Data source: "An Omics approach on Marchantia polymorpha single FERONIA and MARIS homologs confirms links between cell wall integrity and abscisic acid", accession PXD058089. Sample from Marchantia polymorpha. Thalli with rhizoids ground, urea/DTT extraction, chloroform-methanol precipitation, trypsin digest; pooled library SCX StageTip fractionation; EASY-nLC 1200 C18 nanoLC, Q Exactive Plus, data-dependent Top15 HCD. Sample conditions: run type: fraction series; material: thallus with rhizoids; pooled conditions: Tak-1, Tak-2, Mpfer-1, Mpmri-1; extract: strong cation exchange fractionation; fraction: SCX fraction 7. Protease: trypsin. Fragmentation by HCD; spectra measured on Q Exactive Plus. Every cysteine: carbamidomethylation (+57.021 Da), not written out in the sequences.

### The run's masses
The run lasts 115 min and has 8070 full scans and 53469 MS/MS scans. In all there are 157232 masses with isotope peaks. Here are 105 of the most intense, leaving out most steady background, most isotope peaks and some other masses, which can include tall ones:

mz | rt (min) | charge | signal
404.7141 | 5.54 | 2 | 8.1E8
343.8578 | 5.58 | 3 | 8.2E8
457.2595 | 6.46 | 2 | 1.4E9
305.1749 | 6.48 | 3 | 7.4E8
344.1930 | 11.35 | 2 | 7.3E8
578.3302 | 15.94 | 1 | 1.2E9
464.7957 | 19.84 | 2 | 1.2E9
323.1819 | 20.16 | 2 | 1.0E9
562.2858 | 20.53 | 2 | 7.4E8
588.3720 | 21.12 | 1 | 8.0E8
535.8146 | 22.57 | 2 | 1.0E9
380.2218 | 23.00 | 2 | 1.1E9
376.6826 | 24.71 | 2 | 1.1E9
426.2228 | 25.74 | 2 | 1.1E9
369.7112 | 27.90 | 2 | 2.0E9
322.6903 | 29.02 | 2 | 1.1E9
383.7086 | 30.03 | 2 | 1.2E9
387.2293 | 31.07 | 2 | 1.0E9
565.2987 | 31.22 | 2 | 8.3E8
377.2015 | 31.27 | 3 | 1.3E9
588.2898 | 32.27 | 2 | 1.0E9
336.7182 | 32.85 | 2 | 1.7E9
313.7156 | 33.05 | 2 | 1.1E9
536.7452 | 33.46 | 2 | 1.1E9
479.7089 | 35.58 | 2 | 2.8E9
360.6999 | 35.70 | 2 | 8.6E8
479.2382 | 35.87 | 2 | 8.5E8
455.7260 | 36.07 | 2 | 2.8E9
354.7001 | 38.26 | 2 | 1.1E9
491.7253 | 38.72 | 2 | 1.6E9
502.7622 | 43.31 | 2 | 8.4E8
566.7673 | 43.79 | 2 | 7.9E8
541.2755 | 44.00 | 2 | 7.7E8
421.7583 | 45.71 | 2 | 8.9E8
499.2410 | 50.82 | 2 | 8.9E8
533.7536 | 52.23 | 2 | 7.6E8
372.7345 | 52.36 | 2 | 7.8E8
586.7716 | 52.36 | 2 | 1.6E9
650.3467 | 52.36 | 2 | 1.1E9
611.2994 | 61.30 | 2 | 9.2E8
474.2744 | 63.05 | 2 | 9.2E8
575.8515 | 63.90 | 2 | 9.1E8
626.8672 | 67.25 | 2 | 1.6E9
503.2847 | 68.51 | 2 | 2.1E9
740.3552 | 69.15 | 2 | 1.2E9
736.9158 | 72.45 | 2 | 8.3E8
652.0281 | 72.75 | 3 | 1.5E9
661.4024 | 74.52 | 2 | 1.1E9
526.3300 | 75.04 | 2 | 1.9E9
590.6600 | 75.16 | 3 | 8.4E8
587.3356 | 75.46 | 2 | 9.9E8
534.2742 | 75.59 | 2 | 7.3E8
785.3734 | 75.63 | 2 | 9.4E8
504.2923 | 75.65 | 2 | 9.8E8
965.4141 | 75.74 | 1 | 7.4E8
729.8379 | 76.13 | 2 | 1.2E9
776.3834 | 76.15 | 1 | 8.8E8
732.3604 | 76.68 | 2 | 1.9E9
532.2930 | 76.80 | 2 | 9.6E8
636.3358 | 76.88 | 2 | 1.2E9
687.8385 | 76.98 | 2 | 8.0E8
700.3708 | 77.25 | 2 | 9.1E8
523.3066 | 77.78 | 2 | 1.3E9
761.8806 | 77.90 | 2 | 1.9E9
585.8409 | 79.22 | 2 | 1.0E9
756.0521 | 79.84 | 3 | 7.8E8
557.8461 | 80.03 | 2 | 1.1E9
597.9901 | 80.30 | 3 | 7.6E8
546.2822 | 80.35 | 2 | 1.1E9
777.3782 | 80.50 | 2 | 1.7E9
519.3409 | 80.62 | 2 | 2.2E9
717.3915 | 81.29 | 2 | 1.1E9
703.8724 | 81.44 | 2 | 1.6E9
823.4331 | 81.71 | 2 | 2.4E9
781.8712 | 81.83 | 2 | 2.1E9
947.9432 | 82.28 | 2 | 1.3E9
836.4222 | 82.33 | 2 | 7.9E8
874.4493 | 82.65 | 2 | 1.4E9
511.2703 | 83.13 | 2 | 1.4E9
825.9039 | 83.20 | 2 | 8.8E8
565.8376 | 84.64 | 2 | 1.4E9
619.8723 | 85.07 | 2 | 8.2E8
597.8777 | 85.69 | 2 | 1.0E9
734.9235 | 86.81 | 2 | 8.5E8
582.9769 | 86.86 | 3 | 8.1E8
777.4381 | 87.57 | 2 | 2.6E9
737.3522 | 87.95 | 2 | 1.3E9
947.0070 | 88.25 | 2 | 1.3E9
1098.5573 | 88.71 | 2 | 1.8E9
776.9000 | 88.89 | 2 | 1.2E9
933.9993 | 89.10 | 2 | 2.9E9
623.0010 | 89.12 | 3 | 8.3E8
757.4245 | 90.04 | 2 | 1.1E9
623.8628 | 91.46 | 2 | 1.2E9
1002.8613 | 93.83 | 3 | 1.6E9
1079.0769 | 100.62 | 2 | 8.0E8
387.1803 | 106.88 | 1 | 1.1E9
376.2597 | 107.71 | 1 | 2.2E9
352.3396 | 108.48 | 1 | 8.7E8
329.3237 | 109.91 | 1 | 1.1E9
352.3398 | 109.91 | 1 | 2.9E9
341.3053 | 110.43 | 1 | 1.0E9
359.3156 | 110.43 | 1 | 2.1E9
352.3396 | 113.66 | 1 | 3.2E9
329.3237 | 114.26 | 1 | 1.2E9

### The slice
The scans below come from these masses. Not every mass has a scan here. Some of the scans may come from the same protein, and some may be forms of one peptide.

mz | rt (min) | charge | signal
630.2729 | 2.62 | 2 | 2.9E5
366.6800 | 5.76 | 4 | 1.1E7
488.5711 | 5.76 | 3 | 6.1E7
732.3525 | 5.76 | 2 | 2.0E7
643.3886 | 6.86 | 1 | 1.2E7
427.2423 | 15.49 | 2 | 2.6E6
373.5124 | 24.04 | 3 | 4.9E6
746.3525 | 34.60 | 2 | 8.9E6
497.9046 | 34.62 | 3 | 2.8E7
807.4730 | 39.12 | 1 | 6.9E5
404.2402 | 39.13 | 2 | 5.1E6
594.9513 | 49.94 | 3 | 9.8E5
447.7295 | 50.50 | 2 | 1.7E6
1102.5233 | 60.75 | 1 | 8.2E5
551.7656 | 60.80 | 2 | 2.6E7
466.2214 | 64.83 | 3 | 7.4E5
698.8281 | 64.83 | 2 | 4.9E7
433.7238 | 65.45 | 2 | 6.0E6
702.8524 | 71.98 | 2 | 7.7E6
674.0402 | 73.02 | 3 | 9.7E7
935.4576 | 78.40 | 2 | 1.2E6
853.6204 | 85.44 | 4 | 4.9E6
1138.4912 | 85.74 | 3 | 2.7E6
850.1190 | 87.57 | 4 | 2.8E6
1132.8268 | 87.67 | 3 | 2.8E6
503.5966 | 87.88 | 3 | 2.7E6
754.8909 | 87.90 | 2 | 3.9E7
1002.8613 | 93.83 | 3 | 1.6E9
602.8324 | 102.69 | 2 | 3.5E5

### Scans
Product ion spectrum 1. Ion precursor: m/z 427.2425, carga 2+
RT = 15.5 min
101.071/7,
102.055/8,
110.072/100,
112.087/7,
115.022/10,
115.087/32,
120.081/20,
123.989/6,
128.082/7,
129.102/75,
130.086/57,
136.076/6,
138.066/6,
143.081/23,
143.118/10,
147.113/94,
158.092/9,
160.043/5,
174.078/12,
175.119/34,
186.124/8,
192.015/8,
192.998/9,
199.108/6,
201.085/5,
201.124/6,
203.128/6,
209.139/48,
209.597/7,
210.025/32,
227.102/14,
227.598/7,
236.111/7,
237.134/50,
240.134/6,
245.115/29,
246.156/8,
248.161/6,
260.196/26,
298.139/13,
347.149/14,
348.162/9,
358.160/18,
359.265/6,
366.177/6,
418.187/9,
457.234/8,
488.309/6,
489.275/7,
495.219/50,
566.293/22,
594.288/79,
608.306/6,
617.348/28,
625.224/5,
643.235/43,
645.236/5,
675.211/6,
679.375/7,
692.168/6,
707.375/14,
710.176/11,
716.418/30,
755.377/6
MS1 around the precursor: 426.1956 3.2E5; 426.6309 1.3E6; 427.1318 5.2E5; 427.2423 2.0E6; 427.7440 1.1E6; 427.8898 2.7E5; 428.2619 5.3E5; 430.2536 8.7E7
Candidates, best first: {"HVEEVIK": "99%"}
Source protein: Delta(24)-sterol reductase (AXG93_3544s1030, A0A176VRE0)
Fragment annotation:
102.055  Imm-E
110.072  Imm-H
129.102  y1-H2O
130.086  y1-NH3
147.113  y1
209.139  a2
237.134  b2
260.196  y2
348.162  b3-H2O
358.160  int. VEE
359.265  y3
366.177  b3
488.309  y4
495.219  b4
566.293  a5
594.288  b5
617.348  y5
679.375  a6
707.375  b6
716.418  y6

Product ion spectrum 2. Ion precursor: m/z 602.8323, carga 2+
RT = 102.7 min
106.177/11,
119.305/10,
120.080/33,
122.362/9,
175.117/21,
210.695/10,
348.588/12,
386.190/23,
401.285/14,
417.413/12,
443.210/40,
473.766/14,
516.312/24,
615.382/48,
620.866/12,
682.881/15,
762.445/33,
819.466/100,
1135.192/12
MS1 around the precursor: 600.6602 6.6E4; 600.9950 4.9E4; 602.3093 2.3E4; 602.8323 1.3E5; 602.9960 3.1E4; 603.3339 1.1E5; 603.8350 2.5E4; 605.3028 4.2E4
Candidates, best first: none found

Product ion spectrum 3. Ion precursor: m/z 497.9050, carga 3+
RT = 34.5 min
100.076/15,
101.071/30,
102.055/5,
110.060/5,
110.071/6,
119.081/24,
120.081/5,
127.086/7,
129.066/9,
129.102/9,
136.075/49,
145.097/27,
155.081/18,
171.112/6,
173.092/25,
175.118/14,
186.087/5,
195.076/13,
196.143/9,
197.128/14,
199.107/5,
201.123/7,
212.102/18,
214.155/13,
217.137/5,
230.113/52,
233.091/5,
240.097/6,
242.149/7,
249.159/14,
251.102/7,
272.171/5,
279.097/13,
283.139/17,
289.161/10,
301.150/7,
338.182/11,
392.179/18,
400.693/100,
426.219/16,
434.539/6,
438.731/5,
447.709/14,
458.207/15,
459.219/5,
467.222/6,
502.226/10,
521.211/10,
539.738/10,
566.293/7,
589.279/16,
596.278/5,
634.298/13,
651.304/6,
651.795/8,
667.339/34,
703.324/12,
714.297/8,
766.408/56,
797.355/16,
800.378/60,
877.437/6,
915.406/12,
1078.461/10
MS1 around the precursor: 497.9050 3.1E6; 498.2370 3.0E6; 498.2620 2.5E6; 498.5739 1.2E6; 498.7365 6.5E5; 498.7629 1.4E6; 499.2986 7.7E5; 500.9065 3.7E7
Candidates, best first: {"ATQIYDPNYHNR": "99%"}
Source protein: Polysaccharide lyase (Mp_4g01700, A0AAF6B594)
Fragment annotation:
101.071  Imm-Q
110.071  Imm-H
136.075  Imm-Y
145.097  a2
155.081  b2-H2O
173.092  b2
175.118  y1
212.102  int. PN
214.155  int. QI-CO
242.149  int. QI
251.102  int. YD-CO
279.097  int. YD
283.139  b3-H2O
289.161  y2
301.150  b3
392.179  y6-NH3 2+
400.693  y6 2+
426.219  y3
458.207  y7 2+
539.738  y8 2+
589.279  y4
596.278  y9 2+
651.304  y10-H2O 2+
651.795  y10-NH3 2+
703.324  y5
800.378  y6
915.406  y7
1078.461  y8
Apparently also in the isolation window: TQVTVEYR/2 at m/z 498.26, with b2 230.113, y2 338.182, y3 467.222, y4 566.293, y5 667.339, y6 766.408

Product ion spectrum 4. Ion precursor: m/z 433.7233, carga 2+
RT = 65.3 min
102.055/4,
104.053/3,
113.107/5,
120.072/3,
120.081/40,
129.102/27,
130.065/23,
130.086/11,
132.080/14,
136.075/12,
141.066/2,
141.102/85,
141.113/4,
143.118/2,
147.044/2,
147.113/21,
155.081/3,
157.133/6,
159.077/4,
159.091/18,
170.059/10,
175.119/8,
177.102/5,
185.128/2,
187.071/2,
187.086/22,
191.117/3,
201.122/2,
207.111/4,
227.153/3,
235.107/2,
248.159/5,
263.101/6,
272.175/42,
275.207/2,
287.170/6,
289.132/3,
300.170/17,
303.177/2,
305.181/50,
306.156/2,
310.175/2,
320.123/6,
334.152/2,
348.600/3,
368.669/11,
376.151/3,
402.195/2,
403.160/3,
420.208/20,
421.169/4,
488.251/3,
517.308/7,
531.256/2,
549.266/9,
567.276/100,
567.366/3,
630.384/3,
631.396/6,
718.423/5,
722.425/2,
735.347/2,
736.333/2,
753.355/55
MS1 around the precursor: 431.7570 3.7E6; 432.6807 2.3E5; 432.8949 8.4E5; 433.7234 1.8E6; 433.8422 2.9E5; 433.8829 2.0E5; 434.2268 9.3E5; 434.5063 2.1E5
Candidates, best first: {"LWFDGTK": "99%"}
Source protein: Polysaccharide lyase (Mp_4g01700, A0AAF6B594)
Fragment annotation:
120.081  Imm-F
129.102  y1-H2O
130.086  y1-NH3
141.066  int. GT-H2O
147.113  y1
159.077  int. GT
159.091  Imm-W
235.107  int. FD-CO
248.159  y2
263.101  int. FD
272.175  a2
287.170  y3-H2O
300.170  b2
305.181  y3
320.123  int. FDG
334.152  int. WF
368.669  y6-NH3 2+
402.195  y4-H2O
420.208  y4
421.169  int. FDGT
549.266  y5-H2O
567.276  y5
735.347  y6-H2O
736.333  y6-NH3
753.355  y6

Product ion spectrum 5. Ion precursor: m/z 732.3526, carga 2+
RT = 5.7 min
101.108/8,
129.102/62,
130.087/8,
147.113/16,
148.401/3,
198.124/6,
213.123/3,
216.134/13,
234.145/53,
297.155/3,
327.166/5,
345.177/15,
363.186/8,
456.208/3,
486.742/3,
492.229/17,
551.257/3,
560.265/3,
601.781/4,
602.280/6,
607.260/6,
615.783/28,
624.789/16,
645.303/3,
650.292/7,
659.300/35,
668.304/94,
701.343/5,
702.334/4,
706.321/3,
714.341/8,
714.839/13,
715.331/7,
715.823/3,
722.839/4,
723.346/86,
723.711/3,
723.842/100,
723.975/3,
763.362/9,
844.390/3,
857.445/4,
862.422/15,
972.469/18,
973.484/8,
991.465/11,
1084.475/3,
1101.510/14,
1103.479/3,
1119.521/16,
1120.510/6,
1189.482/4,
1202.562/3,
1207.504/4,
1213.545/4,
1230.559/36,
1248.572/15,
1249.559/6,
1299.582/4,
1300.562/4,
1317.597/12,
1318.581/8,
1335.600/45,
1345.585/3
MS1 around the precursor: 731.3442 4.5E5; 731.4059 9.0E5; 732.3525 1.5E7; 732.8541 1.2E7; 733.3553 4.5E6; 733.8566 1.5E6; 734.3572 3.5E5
Candidates, best first: {"KSEQEVRDEESK": "99%"}
Source protein: Delta(24)-sterol reductase (AXG93_3544s1030, A0A176VRE0)
Fragment annotation:
101.108  a1
129.102  y1-H2O
130.087  y1-NH3
147.113  y1
198.124  b2-H2O
216.134  b2
234.145  y2
327.166  b3-H2O
345.177  b3
363.186  y3
456.208  b4-NH3
486.742  b8 2+
492.229  y4
551.257  b9 2+
560.265  y9 2+
602.280  b5
607.260  y5
615.783  b10 2+
624.789  y10 2+
650.292  b11-H2O 2+
659.300  b11 2+
668.304  y11 2+
701.343  b6
723.346  prec-H2O 2+
723.842  prec-NH3 2+
763.362  y6
857.445  b7
862.422  y7
972.469  b8
991.465  y8
1084.475  b9-NH3
1101.510  b9
1119.521  y9
1202.562  a10
1213.545  b10-NH3
1230.559  b10
1248.572  y10
1299.582  b11-H2O
1300.562  b11-NH3
1317.597  b11
1318.581  y11-NH3
1335.600  y11

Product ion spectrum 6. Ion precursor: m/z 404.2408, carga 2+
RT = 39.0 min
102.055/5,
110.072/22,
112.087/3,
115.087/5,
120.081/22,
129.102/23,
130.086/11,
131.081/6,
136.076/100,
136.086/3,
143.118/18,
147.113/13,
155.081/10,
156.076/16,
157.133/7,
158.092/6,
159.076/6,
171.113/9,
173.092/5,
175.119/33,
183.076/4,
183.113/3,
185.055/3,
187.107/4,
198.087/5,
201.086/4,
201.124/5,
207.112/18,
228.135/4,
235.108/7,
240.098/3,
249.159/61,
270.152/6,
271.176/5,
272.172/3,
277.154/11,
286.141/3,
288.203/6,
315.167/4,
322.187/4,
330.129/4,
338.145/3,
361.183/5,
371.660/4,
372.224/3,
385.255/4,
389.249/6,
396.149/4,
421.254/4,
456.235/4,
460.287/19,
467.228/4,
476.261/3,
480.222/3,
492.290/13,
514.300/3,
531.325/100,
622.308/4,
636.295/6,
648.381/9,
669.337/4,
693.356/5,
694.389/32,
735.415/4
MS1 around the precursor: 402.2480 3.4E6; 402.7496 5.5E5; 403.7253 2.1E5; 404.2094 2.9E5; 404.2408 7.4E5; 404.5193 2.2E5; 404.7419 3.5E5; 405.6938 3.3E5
Candidates, best first: {"LYAATLR": "99%"}
Source protein: Germin-like protein (AXG93_2884s1120, A0A176WL26)
Fragment annotation:
112.087  Imm-R-NH3
136.076  Imm-Y
155.081  int. AT-H2O
158.092  y1-NH3
173.092  int. AT
175.119  y1
207.112  int. YA-CO
235.108  int. YA
249.159  a2
271.176  y2-NH3
277.154  b2
288.203  y2
372.224  y3-NH3
389.249  y3
460.287  y4
514.300  y5-NH3
531.325  y5
694.389  y6

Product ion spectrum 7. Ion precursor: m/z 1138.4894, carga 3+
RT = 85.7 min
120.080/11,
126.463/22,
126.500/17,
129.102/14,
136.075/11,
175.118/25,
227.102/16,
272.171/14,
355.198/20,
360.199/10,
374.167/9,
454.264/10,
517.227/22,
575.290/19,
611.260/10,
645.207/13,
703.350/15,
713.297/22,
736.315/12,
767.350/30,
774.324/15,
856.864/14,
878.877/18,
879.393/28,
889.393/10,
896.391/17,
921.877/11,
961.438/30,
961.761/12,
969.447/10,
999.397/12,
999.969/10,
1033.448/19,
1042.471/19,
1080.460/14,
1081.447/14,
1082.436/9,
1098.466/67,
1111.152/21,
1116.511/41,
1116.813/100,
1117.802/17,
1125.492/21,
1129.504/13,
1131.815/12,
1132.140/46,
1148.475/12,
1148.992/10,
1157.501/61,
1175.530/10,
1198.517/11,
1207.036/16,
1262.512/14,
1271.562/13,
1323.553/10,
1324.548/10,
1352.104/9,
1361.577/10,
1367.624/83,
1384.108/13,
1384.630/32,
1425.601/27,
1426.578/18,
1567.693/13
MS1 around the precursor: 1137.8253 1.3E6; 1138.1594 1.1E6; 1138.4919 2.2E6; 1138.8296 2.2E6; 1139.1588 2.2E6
Candidates, best first: {"DGDQDNPEKVPEFVEGMVYNDHEGVMM(ox)TGR isolated at M+2": "50%", "DGDQDNPEKVPEFVEGMVYNDHEGVM(ox)MTGR isolated at M+2": "50%"}
Source protein: Delta(24)-sterol reductase (AXG93_3544s1030, A0A176VRE0)
Fragment annotation under the best match:
120.080  Imm-F
136.075  Imm-Y
175.118  y1
227.102  int. PE
355.198  int. PEK
374.167  int. PEF
454.264  int. PEKV
517.227  y9 2+
611.260  y5
645.207  b6
703.350  y7-CH4SO
713.297  y12 2+
736.315  b13 2+
767.350  y7
856.864  y15 2+
878.877  b16 2+
896.391  y8
969.447  y9-CH4SO
999.397  b9
1033.448  y9
1080.460  b10-H2O
1081.447  b10-NH3
1098.466  b10
1125.492  y20-CH4SO 2+
1131.815  prec-H2O 3+
1132.140  prec-NH3 3+
1148.475  y10
1148.992  y20-NH3 2+
1157.501  y20 2+
1198.517  y21-NH3 2+
1207.036  y21 2+
1262.512  y11
1324.548  b12
1361.577  y12-CH4SO
1384.108  y24 2+
1425.601  y12

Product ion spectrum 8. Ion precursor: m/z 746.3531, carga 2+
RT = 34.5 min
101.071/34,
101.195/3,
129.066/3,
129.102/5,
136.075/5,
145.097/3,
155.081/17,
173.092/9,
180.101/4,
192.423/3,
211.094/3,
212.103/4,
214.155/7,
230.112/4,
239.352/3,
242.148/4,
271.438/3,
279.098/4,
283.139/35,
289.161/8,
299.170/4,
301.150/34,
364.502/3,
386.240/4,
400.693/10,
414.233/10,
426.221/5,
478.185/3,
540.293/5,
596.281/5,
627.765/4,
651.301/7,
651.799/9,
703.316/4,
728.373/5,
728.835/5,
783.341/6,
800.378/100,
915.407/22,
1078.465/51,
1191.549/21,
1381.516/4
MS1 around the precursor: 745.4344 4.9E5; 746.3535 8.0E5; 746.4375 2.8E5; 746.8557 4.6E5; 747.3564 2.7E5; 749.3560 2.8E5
The same neutral mass as scan 3, at another charge and at about the same time. Recurring here: scan 3's b3, y2, y3, y6, y6 2+, y7, y8 and y9 2+.
Candidates, best first: {"ATQIYDPNYHNR": "99%"}
Source protein: Polysaccharide lyase (Mp_4g01700, A0AAF6B594)
Fragment annotation:
101.071  Imm-Q
136.075  Imm-Y
145.097  a2
155.081  b2-H2O
173.092  b2
212.103  int. PN
214.155  int. QI-CO
230.112  int. TQ
242.148  int. QI
279.098  int. YD
283.139  b3-H2O
289.161  y2
301.150  b3
386.240  a4
400.693  y6 2+
414.233  b4
426.221  y3
596.281  y9 2+
651.301  y10-H2O 2+
651.799  y10-NH3 2+
800.378  y6
915.407  y7
1078.465  y8
1191.549  y9

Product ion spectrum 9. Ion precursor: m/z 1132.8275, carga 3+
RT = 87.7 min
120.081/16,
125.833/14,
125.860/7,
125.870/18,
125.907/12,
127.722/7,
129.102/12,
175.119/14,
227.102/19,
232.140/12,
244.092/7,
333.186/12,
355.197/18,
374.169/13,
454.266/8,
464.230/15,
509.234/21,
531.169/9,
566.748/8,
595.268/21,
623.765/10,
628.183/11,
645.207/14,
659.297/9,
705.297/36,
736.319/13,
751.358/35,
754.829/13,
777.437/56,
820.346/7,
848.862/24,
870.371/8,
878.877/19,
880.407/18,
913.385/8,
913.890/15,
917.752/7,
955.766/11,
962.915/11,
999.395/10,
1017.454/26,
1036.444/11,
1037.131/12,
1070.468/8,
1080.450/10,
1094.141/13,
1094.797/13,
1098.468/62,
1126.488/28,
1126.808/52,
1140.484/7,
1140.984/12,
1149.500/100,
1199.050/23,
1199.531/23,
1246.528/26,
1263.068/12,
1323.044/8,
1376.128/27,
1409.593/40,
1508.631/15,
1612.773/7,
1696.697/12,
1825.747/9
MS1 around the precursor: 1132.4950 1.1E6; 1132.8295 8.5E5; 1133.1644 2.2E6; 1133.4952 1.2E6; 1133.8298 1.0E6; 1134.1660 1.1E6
Candidates, best first: {"DGDQDNPEKVPEFVEGMVYNDHEGVMMTGR isolated at M+1": "99%"}
Source protein: Delta(24)-sterol reductase (AXG93_3544s1030, A0A176VRE0)
Fragment annotation:
120.081  Imm-F
175.119  y1
227.102  int. PE
232.140  y2
244.092  int. DQ
333.186  y3
355.197  int. PEK
374.169  int. PEF
454.266  int. PEKV
464.230  y4
509.234  y9 2+
531.169  b5
566.748  y10 2+
595.268  y5
623.765  y11 2+
628.183  b6-NH3
645.207  b6
659.297  int. PEFVEG
705.297  y12 2+
736.319  b13 2+
751.358  y7
754.829  y13 2+
820.346  y14 2+
848.862  y15 2+
870.371  b16-NH3 2+
878.877  b16 2+
880.407  y8
913.385  y16 2+
913.890  y16 2+ isotope
962.915  y17 2+
999.395  b9
1017.454  y9
1036.444  y18 2+
1070.468  a10
1080.450  b10-H2O
1094.141  y29 3+
1098.468  b10
1126.488  prec-H2O 3+
1126.808  prec-NH3 3+
1140.484  y20-H2O 2+
1140.984  y20-NH3 2+
1149.500  y20 2+
1199.050  y21 2+
1246.528  y11
1263.068  y22 2+
1323.044  b23 2+
1376.128  y24 2+
1409.593  y12
1696.697  y15
1825.747  y16

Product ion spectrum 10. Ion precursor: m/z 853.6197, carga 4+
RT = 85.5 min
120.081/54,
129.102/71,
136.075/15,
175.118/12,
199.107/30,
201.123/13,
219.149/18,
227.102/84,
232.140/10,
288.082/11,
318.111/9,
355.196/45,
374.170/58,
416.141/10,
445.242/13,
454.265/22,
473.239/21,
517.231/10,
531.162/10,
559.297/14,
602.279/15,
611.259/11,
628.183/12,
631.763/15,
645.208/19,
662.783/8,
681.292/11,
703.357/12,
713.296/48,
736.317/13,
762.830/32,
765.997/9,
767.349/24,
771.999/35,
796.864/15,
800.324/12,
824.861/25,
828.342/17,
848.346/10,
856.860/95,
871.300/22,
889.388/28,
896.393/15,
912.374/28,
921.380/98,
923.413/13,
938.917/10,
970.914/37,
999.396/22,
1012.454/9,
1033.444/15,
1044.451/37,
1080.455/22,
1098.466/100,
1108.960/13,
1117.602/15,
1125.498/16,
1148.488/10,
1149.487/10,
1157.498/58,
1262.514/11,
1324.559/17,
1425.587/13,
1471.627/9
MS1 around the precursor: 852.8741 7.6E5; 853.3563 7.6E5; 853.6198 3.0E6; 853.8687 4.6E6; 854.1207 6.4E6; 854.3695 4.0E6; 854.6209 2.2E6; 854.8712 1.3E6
Candidates, best first: {"DGDQDNPEKVPEFVEGMVYNDHEGVM(ox)MTGR": "55%", "DGDQDNPEKVPEFVEGMVYNDHEGVMM(ox)TGR": "45%"}
Source protein: Delta(24)-sterol reductase (AXG93_3544s1030, A0A176VRE0)
Fragment annotation under the best match:
120.081  Imm-F
136.075  Imm-Y
175.118  y1
199.107  int. PE-CO
227.102  int. PE
232.140  y2
288.082  b3
318.111  int. EGM
355.196  int. PEK
374.170  int. PEF
416.141  b4
454.265  int. PEKV
473.239  int. VPEF
517.231  y9 2+
531.162  b5
602.279  int. PEFVE
611.259  y5
628.183  b6-NH3
631.763  y11 2+
645.208  b6
662.783  b12 2+
681.292  y12-CH4SO 2+
703.357  y7-CH4SO
713.296  y12 2+
736.317  b13 2+
762.830  y13 2+
767.349  y7
771.999  y20 3+
824.861  y29 4+
828.342  y14 2+
848.346  y15-NH3 2+
856.860  y15 2+
871.300  b8
896.393  y8
912.374  y16-H2O 2+
921.380  y16 2+
938.917  y17-CH4SO 2+
970.914  y17 2+
999.396  b9
1012.454  y18-CH4SO 2+
1033.444  y9
1044.451  y18 2+
1098.466  b10
1108.960  y19 2+
1125.498  y20-CH4SO 2+
1148.488  y10
1149.487  y10 isotope
1157.498  y20 2+
1262.514  y11
1324.559  b12
1425.587  y12
1471.627  b13

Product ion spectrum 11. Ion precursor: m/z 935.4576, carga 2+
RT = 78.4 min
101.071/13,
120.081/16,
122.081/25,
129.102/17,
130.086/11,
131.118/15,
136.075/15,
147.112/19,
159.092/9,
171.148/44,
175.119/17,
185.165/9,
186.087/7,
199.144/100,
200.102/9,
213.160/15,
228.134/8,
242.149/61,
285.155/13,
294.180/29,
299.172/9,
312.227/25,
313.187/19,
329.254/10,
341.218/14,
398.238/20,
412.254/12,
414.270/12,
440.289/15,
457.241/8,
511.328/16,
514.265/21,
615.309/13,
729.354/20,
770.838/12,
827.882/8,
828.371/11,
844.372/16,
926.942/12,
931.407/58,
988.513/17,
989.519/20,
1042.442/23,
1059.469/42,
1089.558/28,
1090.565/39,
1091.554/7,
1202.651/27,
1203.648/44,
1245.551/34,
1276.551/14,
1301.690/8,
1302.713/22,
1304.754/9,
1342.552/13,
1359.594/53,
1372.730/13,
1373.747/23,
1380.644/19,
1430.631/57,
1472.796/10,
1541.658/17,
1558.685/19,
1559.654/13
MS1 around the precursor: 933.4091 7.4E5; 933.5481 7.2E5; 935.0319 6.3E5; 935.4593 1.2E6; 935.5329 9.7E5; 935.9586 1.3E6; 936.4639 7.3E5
Candidates, best first: {"VVIQANWQSDNTGYFK": "99%"}
Source protein: Polysaccharide lyase (Mp_4g01700, A0AAF6B594)
Fragment annotation:
101.071  Imm-Q
120.081  Imm-F
129.102  y1-H2O
130.086  y1-NH3
136.075  Imm-Y
147.112  y1
159.092  Imm-W
171.148  a2
186.087  int. AN
199.144  b2
200.102  int. QA
242.149  int. IQ
294.180  y2
312.227  b3
313.187  int. IQA
341.218  int. VIQ
412.254  int. VIQA
440.289  b4
457.241  y3
511.328  b5
514.265  y4
615.309  y5
729.354  y6
770.838  y13-H2O 2+
827.882  y14-NH3 2+
844.372  y7
926.942  prec-NH3 2+
931.407  y8
1042.442  y9-NH3
1059.469  y9
1245.551  y10
1342.552  y11-NH3
1359.594  y11
1430.631  y12
1541.658  y13-NH3
1558.685  y13
Apparently also in the isolation window: LVGQVAVITGGASGIGAATAR/2 at m/z 935.03, with y1 175.119, b2 213.160, b4 398.238, y12 988.513, y13 1089.558, y14 1202.651

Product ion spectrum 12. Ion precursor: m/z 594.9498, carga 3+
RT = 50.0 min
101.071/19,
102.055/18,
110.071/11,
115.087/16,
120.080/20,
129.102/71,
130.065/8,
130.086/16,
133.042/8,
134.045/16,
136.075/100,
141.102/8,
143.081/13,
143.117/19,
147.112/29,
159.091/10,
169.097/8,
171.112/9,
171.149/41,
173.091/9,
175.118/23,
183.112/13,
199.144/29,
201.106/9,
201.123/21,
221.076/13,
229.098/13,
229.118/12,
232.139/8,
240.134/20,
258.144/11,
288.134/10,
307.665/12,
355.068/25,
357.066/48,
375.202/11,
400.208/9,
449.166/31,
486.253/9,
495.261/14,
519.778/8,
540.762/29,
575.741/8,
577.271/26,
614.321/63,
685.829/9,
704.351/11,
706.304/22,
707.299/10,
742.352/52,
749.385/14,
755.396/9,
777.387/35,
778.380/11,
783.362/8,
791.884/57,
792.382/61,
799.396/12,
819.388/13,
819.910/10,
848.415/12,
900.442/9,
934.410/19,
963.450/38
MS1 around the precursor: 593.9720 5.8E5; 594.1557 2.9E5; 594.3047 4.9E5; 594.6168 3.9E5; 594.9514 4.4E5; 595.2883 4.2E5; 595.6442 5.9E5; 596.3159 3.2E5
Candidates, best first: {"VRETQYADIEKPMSD isolated at M+1": "99%"}
Source protein: Delta(24)-sterol reductase (AXG93_3544s1030, A0A176VRE0)
Fragment annotation:
101.071  Imm-Q
102.055  Imm-E
120.080  b2-NH3 2+
134.045  y1
136.075  Imm-Y
221.076  y2
307.665  b5 2+
449.166  y4
486.253  int. DIEK
577.271  y5
614.321  b5
706.304  y6
749.385  a6
777.387  b6
819.388  y7
848.415  b7
934.410  y8
963.450  b8

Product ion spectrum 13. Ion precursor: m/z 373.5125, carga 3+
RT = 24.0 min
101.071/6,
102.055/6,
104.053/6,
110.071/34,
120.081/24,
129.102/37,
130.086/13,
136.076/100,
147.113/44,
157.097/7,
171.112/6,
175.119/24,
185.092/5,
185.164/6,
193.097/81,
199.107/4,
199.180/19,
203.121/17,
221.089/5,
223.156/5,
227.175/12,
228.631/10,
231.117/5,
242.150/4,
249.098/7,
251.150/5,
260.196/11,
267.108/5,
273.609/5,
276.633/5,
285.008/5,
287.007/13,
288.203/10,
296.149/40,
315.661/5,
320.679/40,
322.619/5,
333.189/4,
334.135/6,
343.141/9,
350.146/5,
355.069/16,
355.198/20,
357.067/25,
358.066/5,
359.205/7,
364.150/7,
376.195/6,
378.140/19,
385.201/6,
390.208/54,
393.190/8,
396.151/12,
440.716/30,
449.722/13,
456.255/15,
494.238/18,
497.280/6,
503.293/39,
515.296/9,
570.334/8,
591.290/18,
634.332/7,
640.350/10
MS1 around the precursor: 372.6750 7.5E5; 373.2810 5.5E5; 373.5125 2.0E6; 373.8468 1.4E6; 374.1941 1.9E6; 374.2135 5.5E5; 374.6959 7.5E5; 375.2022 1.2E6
Candidates, best first: no peptide assigned

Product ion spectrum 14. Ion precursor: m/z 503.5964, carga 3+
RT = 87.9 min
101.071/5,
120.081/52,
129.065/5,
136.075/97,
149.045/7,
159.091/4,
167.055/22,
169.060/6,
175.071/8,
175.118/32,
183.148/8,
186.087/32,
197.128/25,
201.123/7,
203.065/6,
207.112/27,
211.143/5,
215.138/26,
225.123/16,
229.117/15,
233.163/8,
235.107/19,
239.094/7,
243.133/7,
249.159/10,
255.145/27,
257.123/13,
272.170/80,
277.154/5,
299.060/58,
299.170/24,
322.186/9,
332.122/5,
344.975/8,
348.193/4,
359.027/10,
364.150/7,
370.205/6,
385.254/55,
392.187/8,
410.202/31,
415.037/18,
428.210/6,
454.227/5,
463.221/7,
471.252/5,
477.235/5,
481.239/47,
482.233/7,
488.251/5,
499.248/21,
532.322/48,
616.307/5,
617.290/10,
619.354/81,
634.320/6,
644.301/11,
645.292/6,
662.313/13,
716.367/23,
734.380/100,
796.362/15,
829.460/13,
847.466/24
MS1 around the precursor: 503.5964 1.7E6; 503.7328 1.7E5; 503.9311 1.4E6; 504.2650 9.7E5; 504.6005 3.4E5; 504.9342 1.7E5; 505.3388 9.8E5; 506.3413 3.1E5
Candidates, best first: {"ELGQAYLDSFIPR": "99%"}
Source protein: Delta(24)-sterol reductase (AXG93_3544s1030, A0A176VRE0)
Fragment annotation:
101.071  Imm-Q
120.081  Imm-F
136.075  Imm-Y
175.071  int. DS-CO
175.118  y1
183.148  int. IP-CO
186.087  int. GQ
201.123  int. LD-CO
203.065  int. DS
207.112  int. AY-CO
211.143  int. IP
215.138  a2
225.123  b2-H2O
229.117  int. LD
235.107  int. AY
243.133  b2
249.159  int. YL-CO
255.145  y2-NH3
257.123  int. GQA
272.170  y2
277.154  int. YL
299.170  int. LGQ
348.193  int. AYL
370.205  int. LGQA
385.254  y3
410.202  b4-H2O
428.210  b4
471.252  a5
481.239  b5-H2O
499.248  b5
532.322  y4
619.354  y5
634.320  a6
644.301  b6-H2O
645.292  b6-NH3
662.313  b6
716.367  y6-H2O
734.380  y6
829.460  y7-H2O
847.466  y7

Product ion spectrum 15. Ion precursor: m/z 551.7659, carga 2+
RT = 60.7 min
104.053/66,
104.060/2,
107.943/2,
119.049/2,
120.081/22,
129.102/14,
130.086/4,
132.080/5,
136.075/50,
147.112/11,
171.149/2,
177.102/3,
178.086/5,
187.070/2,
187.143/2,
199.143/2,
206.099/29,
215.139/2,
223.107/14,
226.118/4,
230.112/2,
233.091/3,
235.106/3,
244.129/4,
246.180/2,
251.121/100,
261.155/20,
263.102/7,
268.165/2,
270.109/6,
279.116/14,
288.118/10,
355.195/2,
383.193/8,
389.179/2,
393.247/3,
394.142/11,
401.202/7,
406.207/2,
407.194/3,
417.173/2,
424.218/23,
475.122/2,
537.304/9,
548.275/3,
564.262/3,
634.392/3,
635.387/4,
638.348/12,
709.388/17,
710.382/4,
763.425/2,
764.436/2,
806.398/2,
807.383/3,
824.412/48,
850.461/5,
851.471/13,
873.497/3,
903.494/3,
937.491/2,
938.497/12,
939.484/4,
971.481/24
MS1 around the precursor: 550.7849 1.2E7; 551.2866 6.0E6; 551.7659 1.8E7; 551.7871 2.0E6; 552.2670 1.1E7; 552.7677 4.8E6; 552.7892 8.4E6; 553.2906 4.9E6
Candidates, best first: {"MFDATLYNK": "99%"}
Source protein: Delta(24)-sterol reductase (AXG93_3544s1030, A0A176VRE0)
Fragment annotation:
104.053  Imm-M
120.081  Imm-F
129.102  y1-H2O
130.086  y1-NH3
136.075  Imm-Y
147.112  y1
187.070  int. DA
187.143  int. TL-CO
215.139  int. TL
235.106  int. FD-CO
244.129  y2-NH3
251.121  a2
261.155  y2
263.102  int. FD
270.109  int. DAT-H2O
279.116  b2
288.118  int. DAT
355.195  y6 2+
394.142  b3
401.202  int. DATL
406.207  y3-H2O
407.194  y3-NH3
424.218  y3
537.304  y4
638.348  y5
709.388  y6
806.398  y7-H2O
807.383  y7-NH3
824.412  y7
971.481  y8
Apparently also in the isolation window: YSSELQFVK/2 at m/z 550.79, with y2 246.180, y3 393.247, y5 634.392, y7 850.461, y8 937.491

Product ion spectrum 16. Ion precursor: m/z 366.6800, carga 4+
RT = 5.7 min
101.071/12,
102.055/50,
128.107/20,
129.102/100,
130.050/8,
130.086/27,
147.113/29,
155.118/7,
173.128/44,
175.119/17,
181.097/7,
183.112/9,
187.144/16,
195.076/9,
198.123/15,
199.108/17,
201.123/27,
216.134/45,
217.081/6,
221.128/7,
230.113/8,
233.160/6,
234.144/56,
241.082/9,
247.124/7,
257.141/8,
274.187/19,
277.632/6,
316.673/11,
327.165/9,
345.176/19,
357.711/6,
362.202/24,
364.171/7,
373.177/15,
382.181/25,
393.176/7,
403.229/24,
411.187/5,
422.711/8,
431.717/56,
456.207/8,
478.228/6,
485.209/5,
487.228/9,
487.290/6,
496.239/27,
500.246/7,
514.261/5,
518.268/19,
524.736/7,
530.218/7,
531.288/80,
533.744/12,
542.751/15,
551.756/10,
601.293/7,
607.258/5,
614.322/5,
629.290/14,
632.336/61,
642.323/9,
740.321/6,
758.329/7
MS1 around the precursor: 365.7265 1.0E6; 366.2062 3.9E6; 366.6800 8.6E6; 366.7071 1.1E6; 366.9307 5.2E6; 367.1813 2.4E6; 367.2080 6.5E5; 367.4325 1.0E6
Same neutral mass as scan 5, at another charge and at about the same time. Recurring here: that scan's b2, b3, y1, y2 and y5.
Candidates, best first: {"KSEQEVRDEESK": "99%"}
Source protein: Delta(24)-sterol reductase (AXG93_3544s1030, A0A176VRE0)
Fragment annotation:
101.071  Imm-Q
102.055  Imm-E
129.102  y1-H2O
130.086  y1-NH3
147.113  y1
198.123  b2-H2O
199.108  b2-NH3
216.134  b2
234.144  y2
327.165  b3-H2O
345.176  b3
373.177  y6-H2O 2+
382.181  y6 2+
422.711  y7-H2O 2+
431.717  y7 2+
456.207  b4-NH3
478.228  b8-NH3 2+
487.228  y8-H2O 2+
496.239  y8 2+
500.246  int. EVRD
530.218  int. RDEE
542.751  b9-NH3 2+
551.756  y9-NH3 2+
607.258  y5

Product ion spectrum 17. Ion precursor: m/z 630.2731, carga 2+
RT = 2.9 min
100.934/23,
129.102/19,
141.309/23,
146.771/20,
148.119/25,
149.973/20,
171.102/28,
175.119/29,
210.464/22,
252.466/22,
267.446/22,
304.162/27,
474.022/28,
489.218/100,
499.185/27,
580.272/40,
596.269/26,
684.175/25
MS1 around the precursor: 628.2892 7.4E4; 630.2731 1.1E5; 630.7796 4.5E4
Candidates, best first: no peptide assigned

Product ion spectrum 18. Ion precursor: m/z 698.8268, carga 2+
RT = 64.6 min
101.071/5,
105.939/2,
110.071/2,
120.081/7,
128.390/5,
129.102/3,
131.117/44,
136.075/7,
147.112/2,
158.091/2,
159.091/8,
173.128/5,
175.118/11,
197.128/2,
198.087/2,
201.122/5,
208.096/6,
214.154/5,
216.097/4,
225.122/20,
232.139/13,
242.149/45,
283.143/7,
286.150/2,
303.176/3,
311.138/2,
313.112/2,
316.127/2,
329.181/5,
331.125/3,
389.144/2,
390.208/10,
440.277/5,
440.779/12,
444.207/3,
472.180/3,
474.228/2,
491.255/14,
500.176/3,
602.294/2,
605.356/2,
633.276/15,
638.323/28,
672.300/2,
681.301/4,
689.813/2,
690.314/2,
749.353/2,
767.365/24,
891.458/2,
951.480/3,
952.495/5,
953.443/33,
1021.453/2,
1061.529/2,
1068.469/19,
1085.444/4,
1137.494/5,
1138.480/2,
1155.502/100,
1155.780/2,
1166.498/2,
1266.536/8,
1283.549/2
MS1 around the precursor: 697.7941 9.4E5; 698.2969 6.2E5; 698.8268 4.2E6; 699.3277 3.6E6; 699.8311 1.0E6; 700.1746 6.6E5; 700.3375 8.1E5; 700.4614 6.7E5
Candidates, best first: {"LQSDWEFTSQR": "99%"}
Source protein: Polysaccharide lyase (Mp_4g01700, A0AAF6B594)
Fragment annotation:
101.071  Imm-Q
120.081  Imm-F
158.091  y1-NH3
159.091  Imm-W
175.118  y1
198.087  int. QS-H2O
214.154  a2
216.097  int. QS
225.122  b2-NH3
242.149  b2
286.150  y2-NH3
303.176  y2
313.112  int. QSD-H2O
316.127  int. WE
329.181  b3
331.125  int. QSD
389.144  int. SDW
390.208  y3
444.207  b4
474.228  y4-NH3
491.255  y4
633.276  y10-H2O 2+
638.323  y5
689.813  prec-H2O 2+
690.314  prec-NH3 2+
749.353  y6-H2O
767.365  y6
953.443  y7
1068.469  y8
1137.494  y9-H2O
1138.480  y9-NH3
1155.502  y9
1266.536  y10-NH3
1283.549  y10

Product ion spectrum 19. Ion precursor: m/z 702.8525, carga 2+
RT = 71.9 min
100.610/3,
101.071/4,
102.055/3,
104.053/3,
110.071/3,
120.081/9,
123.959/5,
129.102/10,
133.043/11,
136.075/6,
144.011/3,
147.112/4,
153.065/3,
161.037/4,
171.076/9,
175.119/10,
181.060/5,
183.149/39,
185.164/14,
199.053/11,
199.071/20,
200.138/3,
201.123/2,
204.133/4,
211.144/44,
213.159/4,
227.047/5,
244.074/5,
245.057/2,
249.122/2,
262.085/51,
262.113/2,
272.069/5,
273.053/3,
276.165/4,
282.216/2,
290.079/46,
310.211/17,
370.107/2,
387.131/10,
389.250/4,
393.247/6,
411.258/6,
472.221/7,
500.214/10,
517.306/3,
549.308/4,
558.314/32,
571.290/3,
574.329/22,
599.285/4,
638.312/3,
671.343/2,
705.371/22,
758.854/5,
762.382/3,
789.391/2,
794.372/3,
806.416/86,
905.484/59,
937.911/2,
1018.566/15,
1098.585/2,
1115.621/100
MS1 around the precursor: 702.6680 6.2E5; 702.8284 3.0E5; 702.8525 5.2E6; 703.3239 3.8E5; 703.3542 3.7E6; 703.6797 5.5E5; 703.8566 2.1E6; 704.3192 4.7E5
Candidates, best first: {"CEPLVTMGQITR": "99%"}
Source protein: Delta(24)-sterol reductase (AXG93_3544s1030, A0A176VRE0)
Fragment annotation:
101.071  Imm-Q
102.055  Imm-E
104.053  Imm-M
133.043  a1
175.119  y1
183.149  int. PL-CO
185.164  int. LV-CO
201.123  int. VT
211.144  int. PL
213.159  int. LV
262.085  a2
272.069  b2-H2O
276.165  y2
290.079  b2
310.211  int. PLV
387.131  b3
389.250  y3
411.258  int. PLVT
472.221  a4
500.214  b4
517.306  y4
549.308  y10-H2O 2+
558.314  y10 2+
571.290  a5
574.329  y5
599.285  b5
705.371  y6
789.391  y7-NH3
806.416  y7
905.484  y8
1018.566  y9
1098.585  y10-NH3
1115.621  y10

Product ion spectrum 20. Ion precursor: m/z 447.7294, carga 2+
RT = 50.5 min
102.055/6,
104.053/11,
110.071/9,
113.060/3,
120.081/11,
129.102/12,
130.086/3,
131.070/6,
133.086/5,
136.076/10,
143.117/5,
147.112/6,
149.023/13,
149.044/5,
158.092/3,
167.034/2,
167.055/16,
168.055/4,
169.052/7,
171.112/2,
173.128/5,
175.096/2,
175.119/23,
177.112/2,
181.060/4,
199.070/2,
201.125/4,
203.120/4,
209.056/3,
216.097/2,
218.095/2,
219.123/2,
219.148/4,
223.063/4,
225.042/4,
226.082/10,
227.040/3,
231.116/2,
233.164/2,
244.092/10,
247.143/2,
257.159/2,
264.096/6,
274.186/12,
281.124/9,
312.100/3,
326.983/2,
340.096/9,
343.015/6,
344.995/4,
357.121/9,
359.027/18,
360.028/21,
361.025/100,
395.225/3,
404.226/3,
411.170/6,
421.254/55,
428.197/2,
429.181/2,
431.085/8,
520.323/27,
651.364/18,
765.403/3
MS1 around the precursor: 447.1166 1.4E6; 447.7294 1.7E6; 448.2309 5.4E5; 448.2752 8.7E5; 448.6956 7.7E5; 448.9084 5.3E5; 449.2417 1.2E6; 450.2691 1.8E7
Candidates, best first: {"ENMVFVR": "99%"}
Source protein: C-CAP/cofactor C-like domain-containing protein (Mp_1g28330, A0AAF6AV67)
Fragment annotation:
102.055  a1
104.053  Imm-M
120.081  Imm-F
158.092  y1-NH3
175.119  y1
216.097  a2
226.082  b2-H2O
244.092  b2
257.159  y2-NH3
274.186  y2
357.121  b3-H2O
404.226  y3-NH3
421.254  y3
520.323  y4
651.364  y5
765.403  y6

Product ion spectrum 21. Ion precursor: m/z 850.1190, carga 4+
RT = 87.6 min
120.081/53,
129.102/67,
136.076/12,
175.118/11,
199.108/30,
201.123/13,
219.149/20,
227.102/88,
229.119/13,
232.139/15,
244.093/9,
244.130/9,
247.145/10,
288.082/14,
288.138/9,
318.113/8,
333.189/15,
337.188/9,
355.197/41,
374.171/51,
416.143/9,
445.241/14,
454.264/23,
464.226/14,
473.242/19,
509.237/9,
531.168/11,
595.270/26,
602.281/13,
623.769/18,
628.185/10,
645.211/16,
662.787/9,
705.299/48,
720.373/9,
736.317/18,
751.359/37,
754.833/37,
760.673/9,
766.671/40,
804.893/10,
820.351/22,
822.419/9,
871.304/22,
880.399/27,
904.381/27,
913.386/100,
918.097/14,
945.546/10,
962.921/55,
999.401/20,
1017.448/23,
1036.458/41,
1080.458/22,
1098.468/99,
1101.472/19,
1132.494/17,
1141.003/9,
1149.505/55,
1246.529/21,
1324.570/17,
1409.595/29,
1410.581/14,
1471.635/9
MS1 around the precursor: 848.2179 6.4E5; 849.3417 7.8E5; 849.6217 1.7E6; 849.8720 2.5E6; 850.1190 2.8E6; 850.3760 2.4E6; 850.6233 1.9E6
Candidates, best first: {"DGDQDNPEKVPEFVEGMVYNDHEGVMMTGR isolated at M+2": "99%"}
Source protein: Delta(24)-sterol reductase (AXG93_3544s1030, A0A176VRE0)
Fragment annotation:
120.081  Imm-F
136.076  Imm-Y
175.118  y1
199.108  int. PE-CO
201.123  int. VE-CO
219.149  int. FV-CO
227.102  int. PE
229.119  int. VE
232.139  y2
244.093  int. DQ
247.145  int. FV
288.082  b3
288.138  int. GMV
318.113  int. EGM
333.189  y3
337.188  int. PEK-H2O
355.197  int. PEK
374.171  int. PEF
416.143  b4
454.264  int. PEKV
464.226  y4
473.242  int. VPEF
509.237  y9 2+
531.168  b5
595.270  y5
602.281  int. PEFVE
623.769  y11 2+
628.185  b6-NH3
645.211  b6
662.787  b12 2+
705.299  y12 2+
736.317  b13 2+
751.359  y7
754.833  y13 2+
766.671  y20 3+
820.351  y14 2+
871.304  b8
880.399  y8
904.381  y16-H2O 2+
913.386  y16 2+
962.921  y17 2+
999.401  b9
1036.458  y18 2+
1080.458  b10-H2O
1098.468  b10
1132.494  y10
1149.505  y20 2+
1246.529  y11
1324.570  b12
1409.595  y12
1471.635  b13

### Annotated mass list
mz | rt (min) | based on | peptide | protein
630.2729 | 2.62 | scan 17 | no label | -
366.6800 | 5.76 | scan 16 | KSEQEVRDEESK | Delta(24)-sterol reductase (A0A176VRE0)
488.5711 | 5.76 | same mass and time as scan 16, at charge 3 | KSEQEVRDEESK | Delta(24)-sterol reductase (A0A176VRE0)
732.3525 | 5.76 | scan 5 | KSEQEVRDEESK | Delta(24)-sterol reductase (A0A176VRE0)
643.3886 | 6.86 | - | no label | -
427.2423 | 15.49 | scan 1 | HVEEVIK | Delta(24)-sterol reductase (A0A176VRE0)
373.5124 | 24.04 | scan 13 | no label | -
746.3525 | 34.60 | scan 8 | ATQIYDPNYHNR | Polysaccharide lyase (A0AAF6B594)
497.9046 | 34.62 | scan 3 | ATQIYDPNYHNR | Polysaccharide lyase (A0AAF6B594)
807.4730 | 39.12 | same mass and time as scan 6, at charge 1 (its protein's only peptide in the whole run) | LYAATLR | Germin-like protein (A0A176WL26) (rests on one peptide)
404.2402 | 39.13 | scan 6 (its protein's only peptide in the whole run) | LYAATLR | Germin-like protein (A0A176WL26) (rests on one peptide)
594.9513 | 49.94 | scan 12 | VRETQYADIEKPMSD isolated at M+1 | Delta(24)-sterol reductase (A0A176VRE0)
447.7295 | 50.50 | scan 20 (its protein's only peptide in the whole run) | ENMVFVR | C-CAP/cofactor C-like domain-containing protein (A0AAF6AV67) (rests on one peptide)
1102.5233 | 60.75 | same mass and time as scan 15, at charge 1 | MFDATLYNK | Delta(24)-sterol reductase (A0A176VRE0)
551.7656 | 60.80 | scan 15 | MFDATLYNK | Delta(24)-sterol reductase (A0A176VRE0)
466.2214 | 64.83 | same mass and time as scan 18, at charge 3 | LQSDWEFTSQR | Polysaccharide lyase (A0AAF6B594)
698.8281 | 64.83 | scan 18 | LQSDWEFTSQR | Polysaccharide lyase (A0AAF6B594)
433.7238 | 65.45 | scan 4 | LWFDGTK | Polysaccharide lyase (A0AAF6B594)
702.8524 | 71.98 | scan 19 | CEPLVTMGQITR | Delta(24)-sterol reductase (A0A176VRE0)
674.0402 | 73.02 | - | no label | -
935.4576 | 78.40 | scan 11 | VVIQANWQSDNTGYFK | Polysaccharide lyase (A0AAF6B594)
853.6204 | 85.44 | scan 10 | DGDQDNPEKVPEFVEGMVYNDHEGVM(ox)MTGR (site uncertain) | Delta(24)-sterol reductase (A0A176VRE0)
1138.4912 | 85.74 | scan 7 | DGDQDNPEKVPEFVEGMVYNDHEGVMM(ox)TGR isolated at M+2 (site uncertain) | Delta(24)-sterol reductase (A0A176VRE0)
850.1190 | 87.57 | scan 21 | DGDQDNPEKVPEFVEGMVYNDHEGVMMTGR isolated at M+2 | Delta(24)-sterol reductase (A0A176VRE0)
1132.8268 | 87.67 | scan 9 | DGDQDNPEKVPEFVEGMVYNDHEGVMMTGR isolated at M+1 | Delta(24)-sterol reductase (A0A176VRE0)
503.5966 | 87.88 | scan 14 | ELGQAYLDSFIPR | Delta(24)-sterol reductase (A0A176VRE0)
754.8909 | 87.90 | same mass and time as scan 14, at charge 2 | ELGQAYLDSFIPR | Delta(24)-sterol reductase (A0A176VRE0)
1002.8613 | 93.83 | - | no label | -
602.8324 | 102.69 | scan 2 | no label | -

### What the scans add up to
- Scans 1, 5, 7, 9, 10, 12, 14, 15, 16, 19 and 21: 7 peptides of Delta(24)-sterol reductase (AXG93_3544s1030, A0A176VRE0). These scans cover residues 65-71, 129-140, 248-290, 511-519 and 542-568 of its 568 residues.
- Scans 3, 4, 8, 11 and 18: 4 peptides of Polysaccharide lyase (Mp_4g01700, A0AAF6B594). These scans cover residues 113-124, 149-159 and 225-247 of its 309 residues.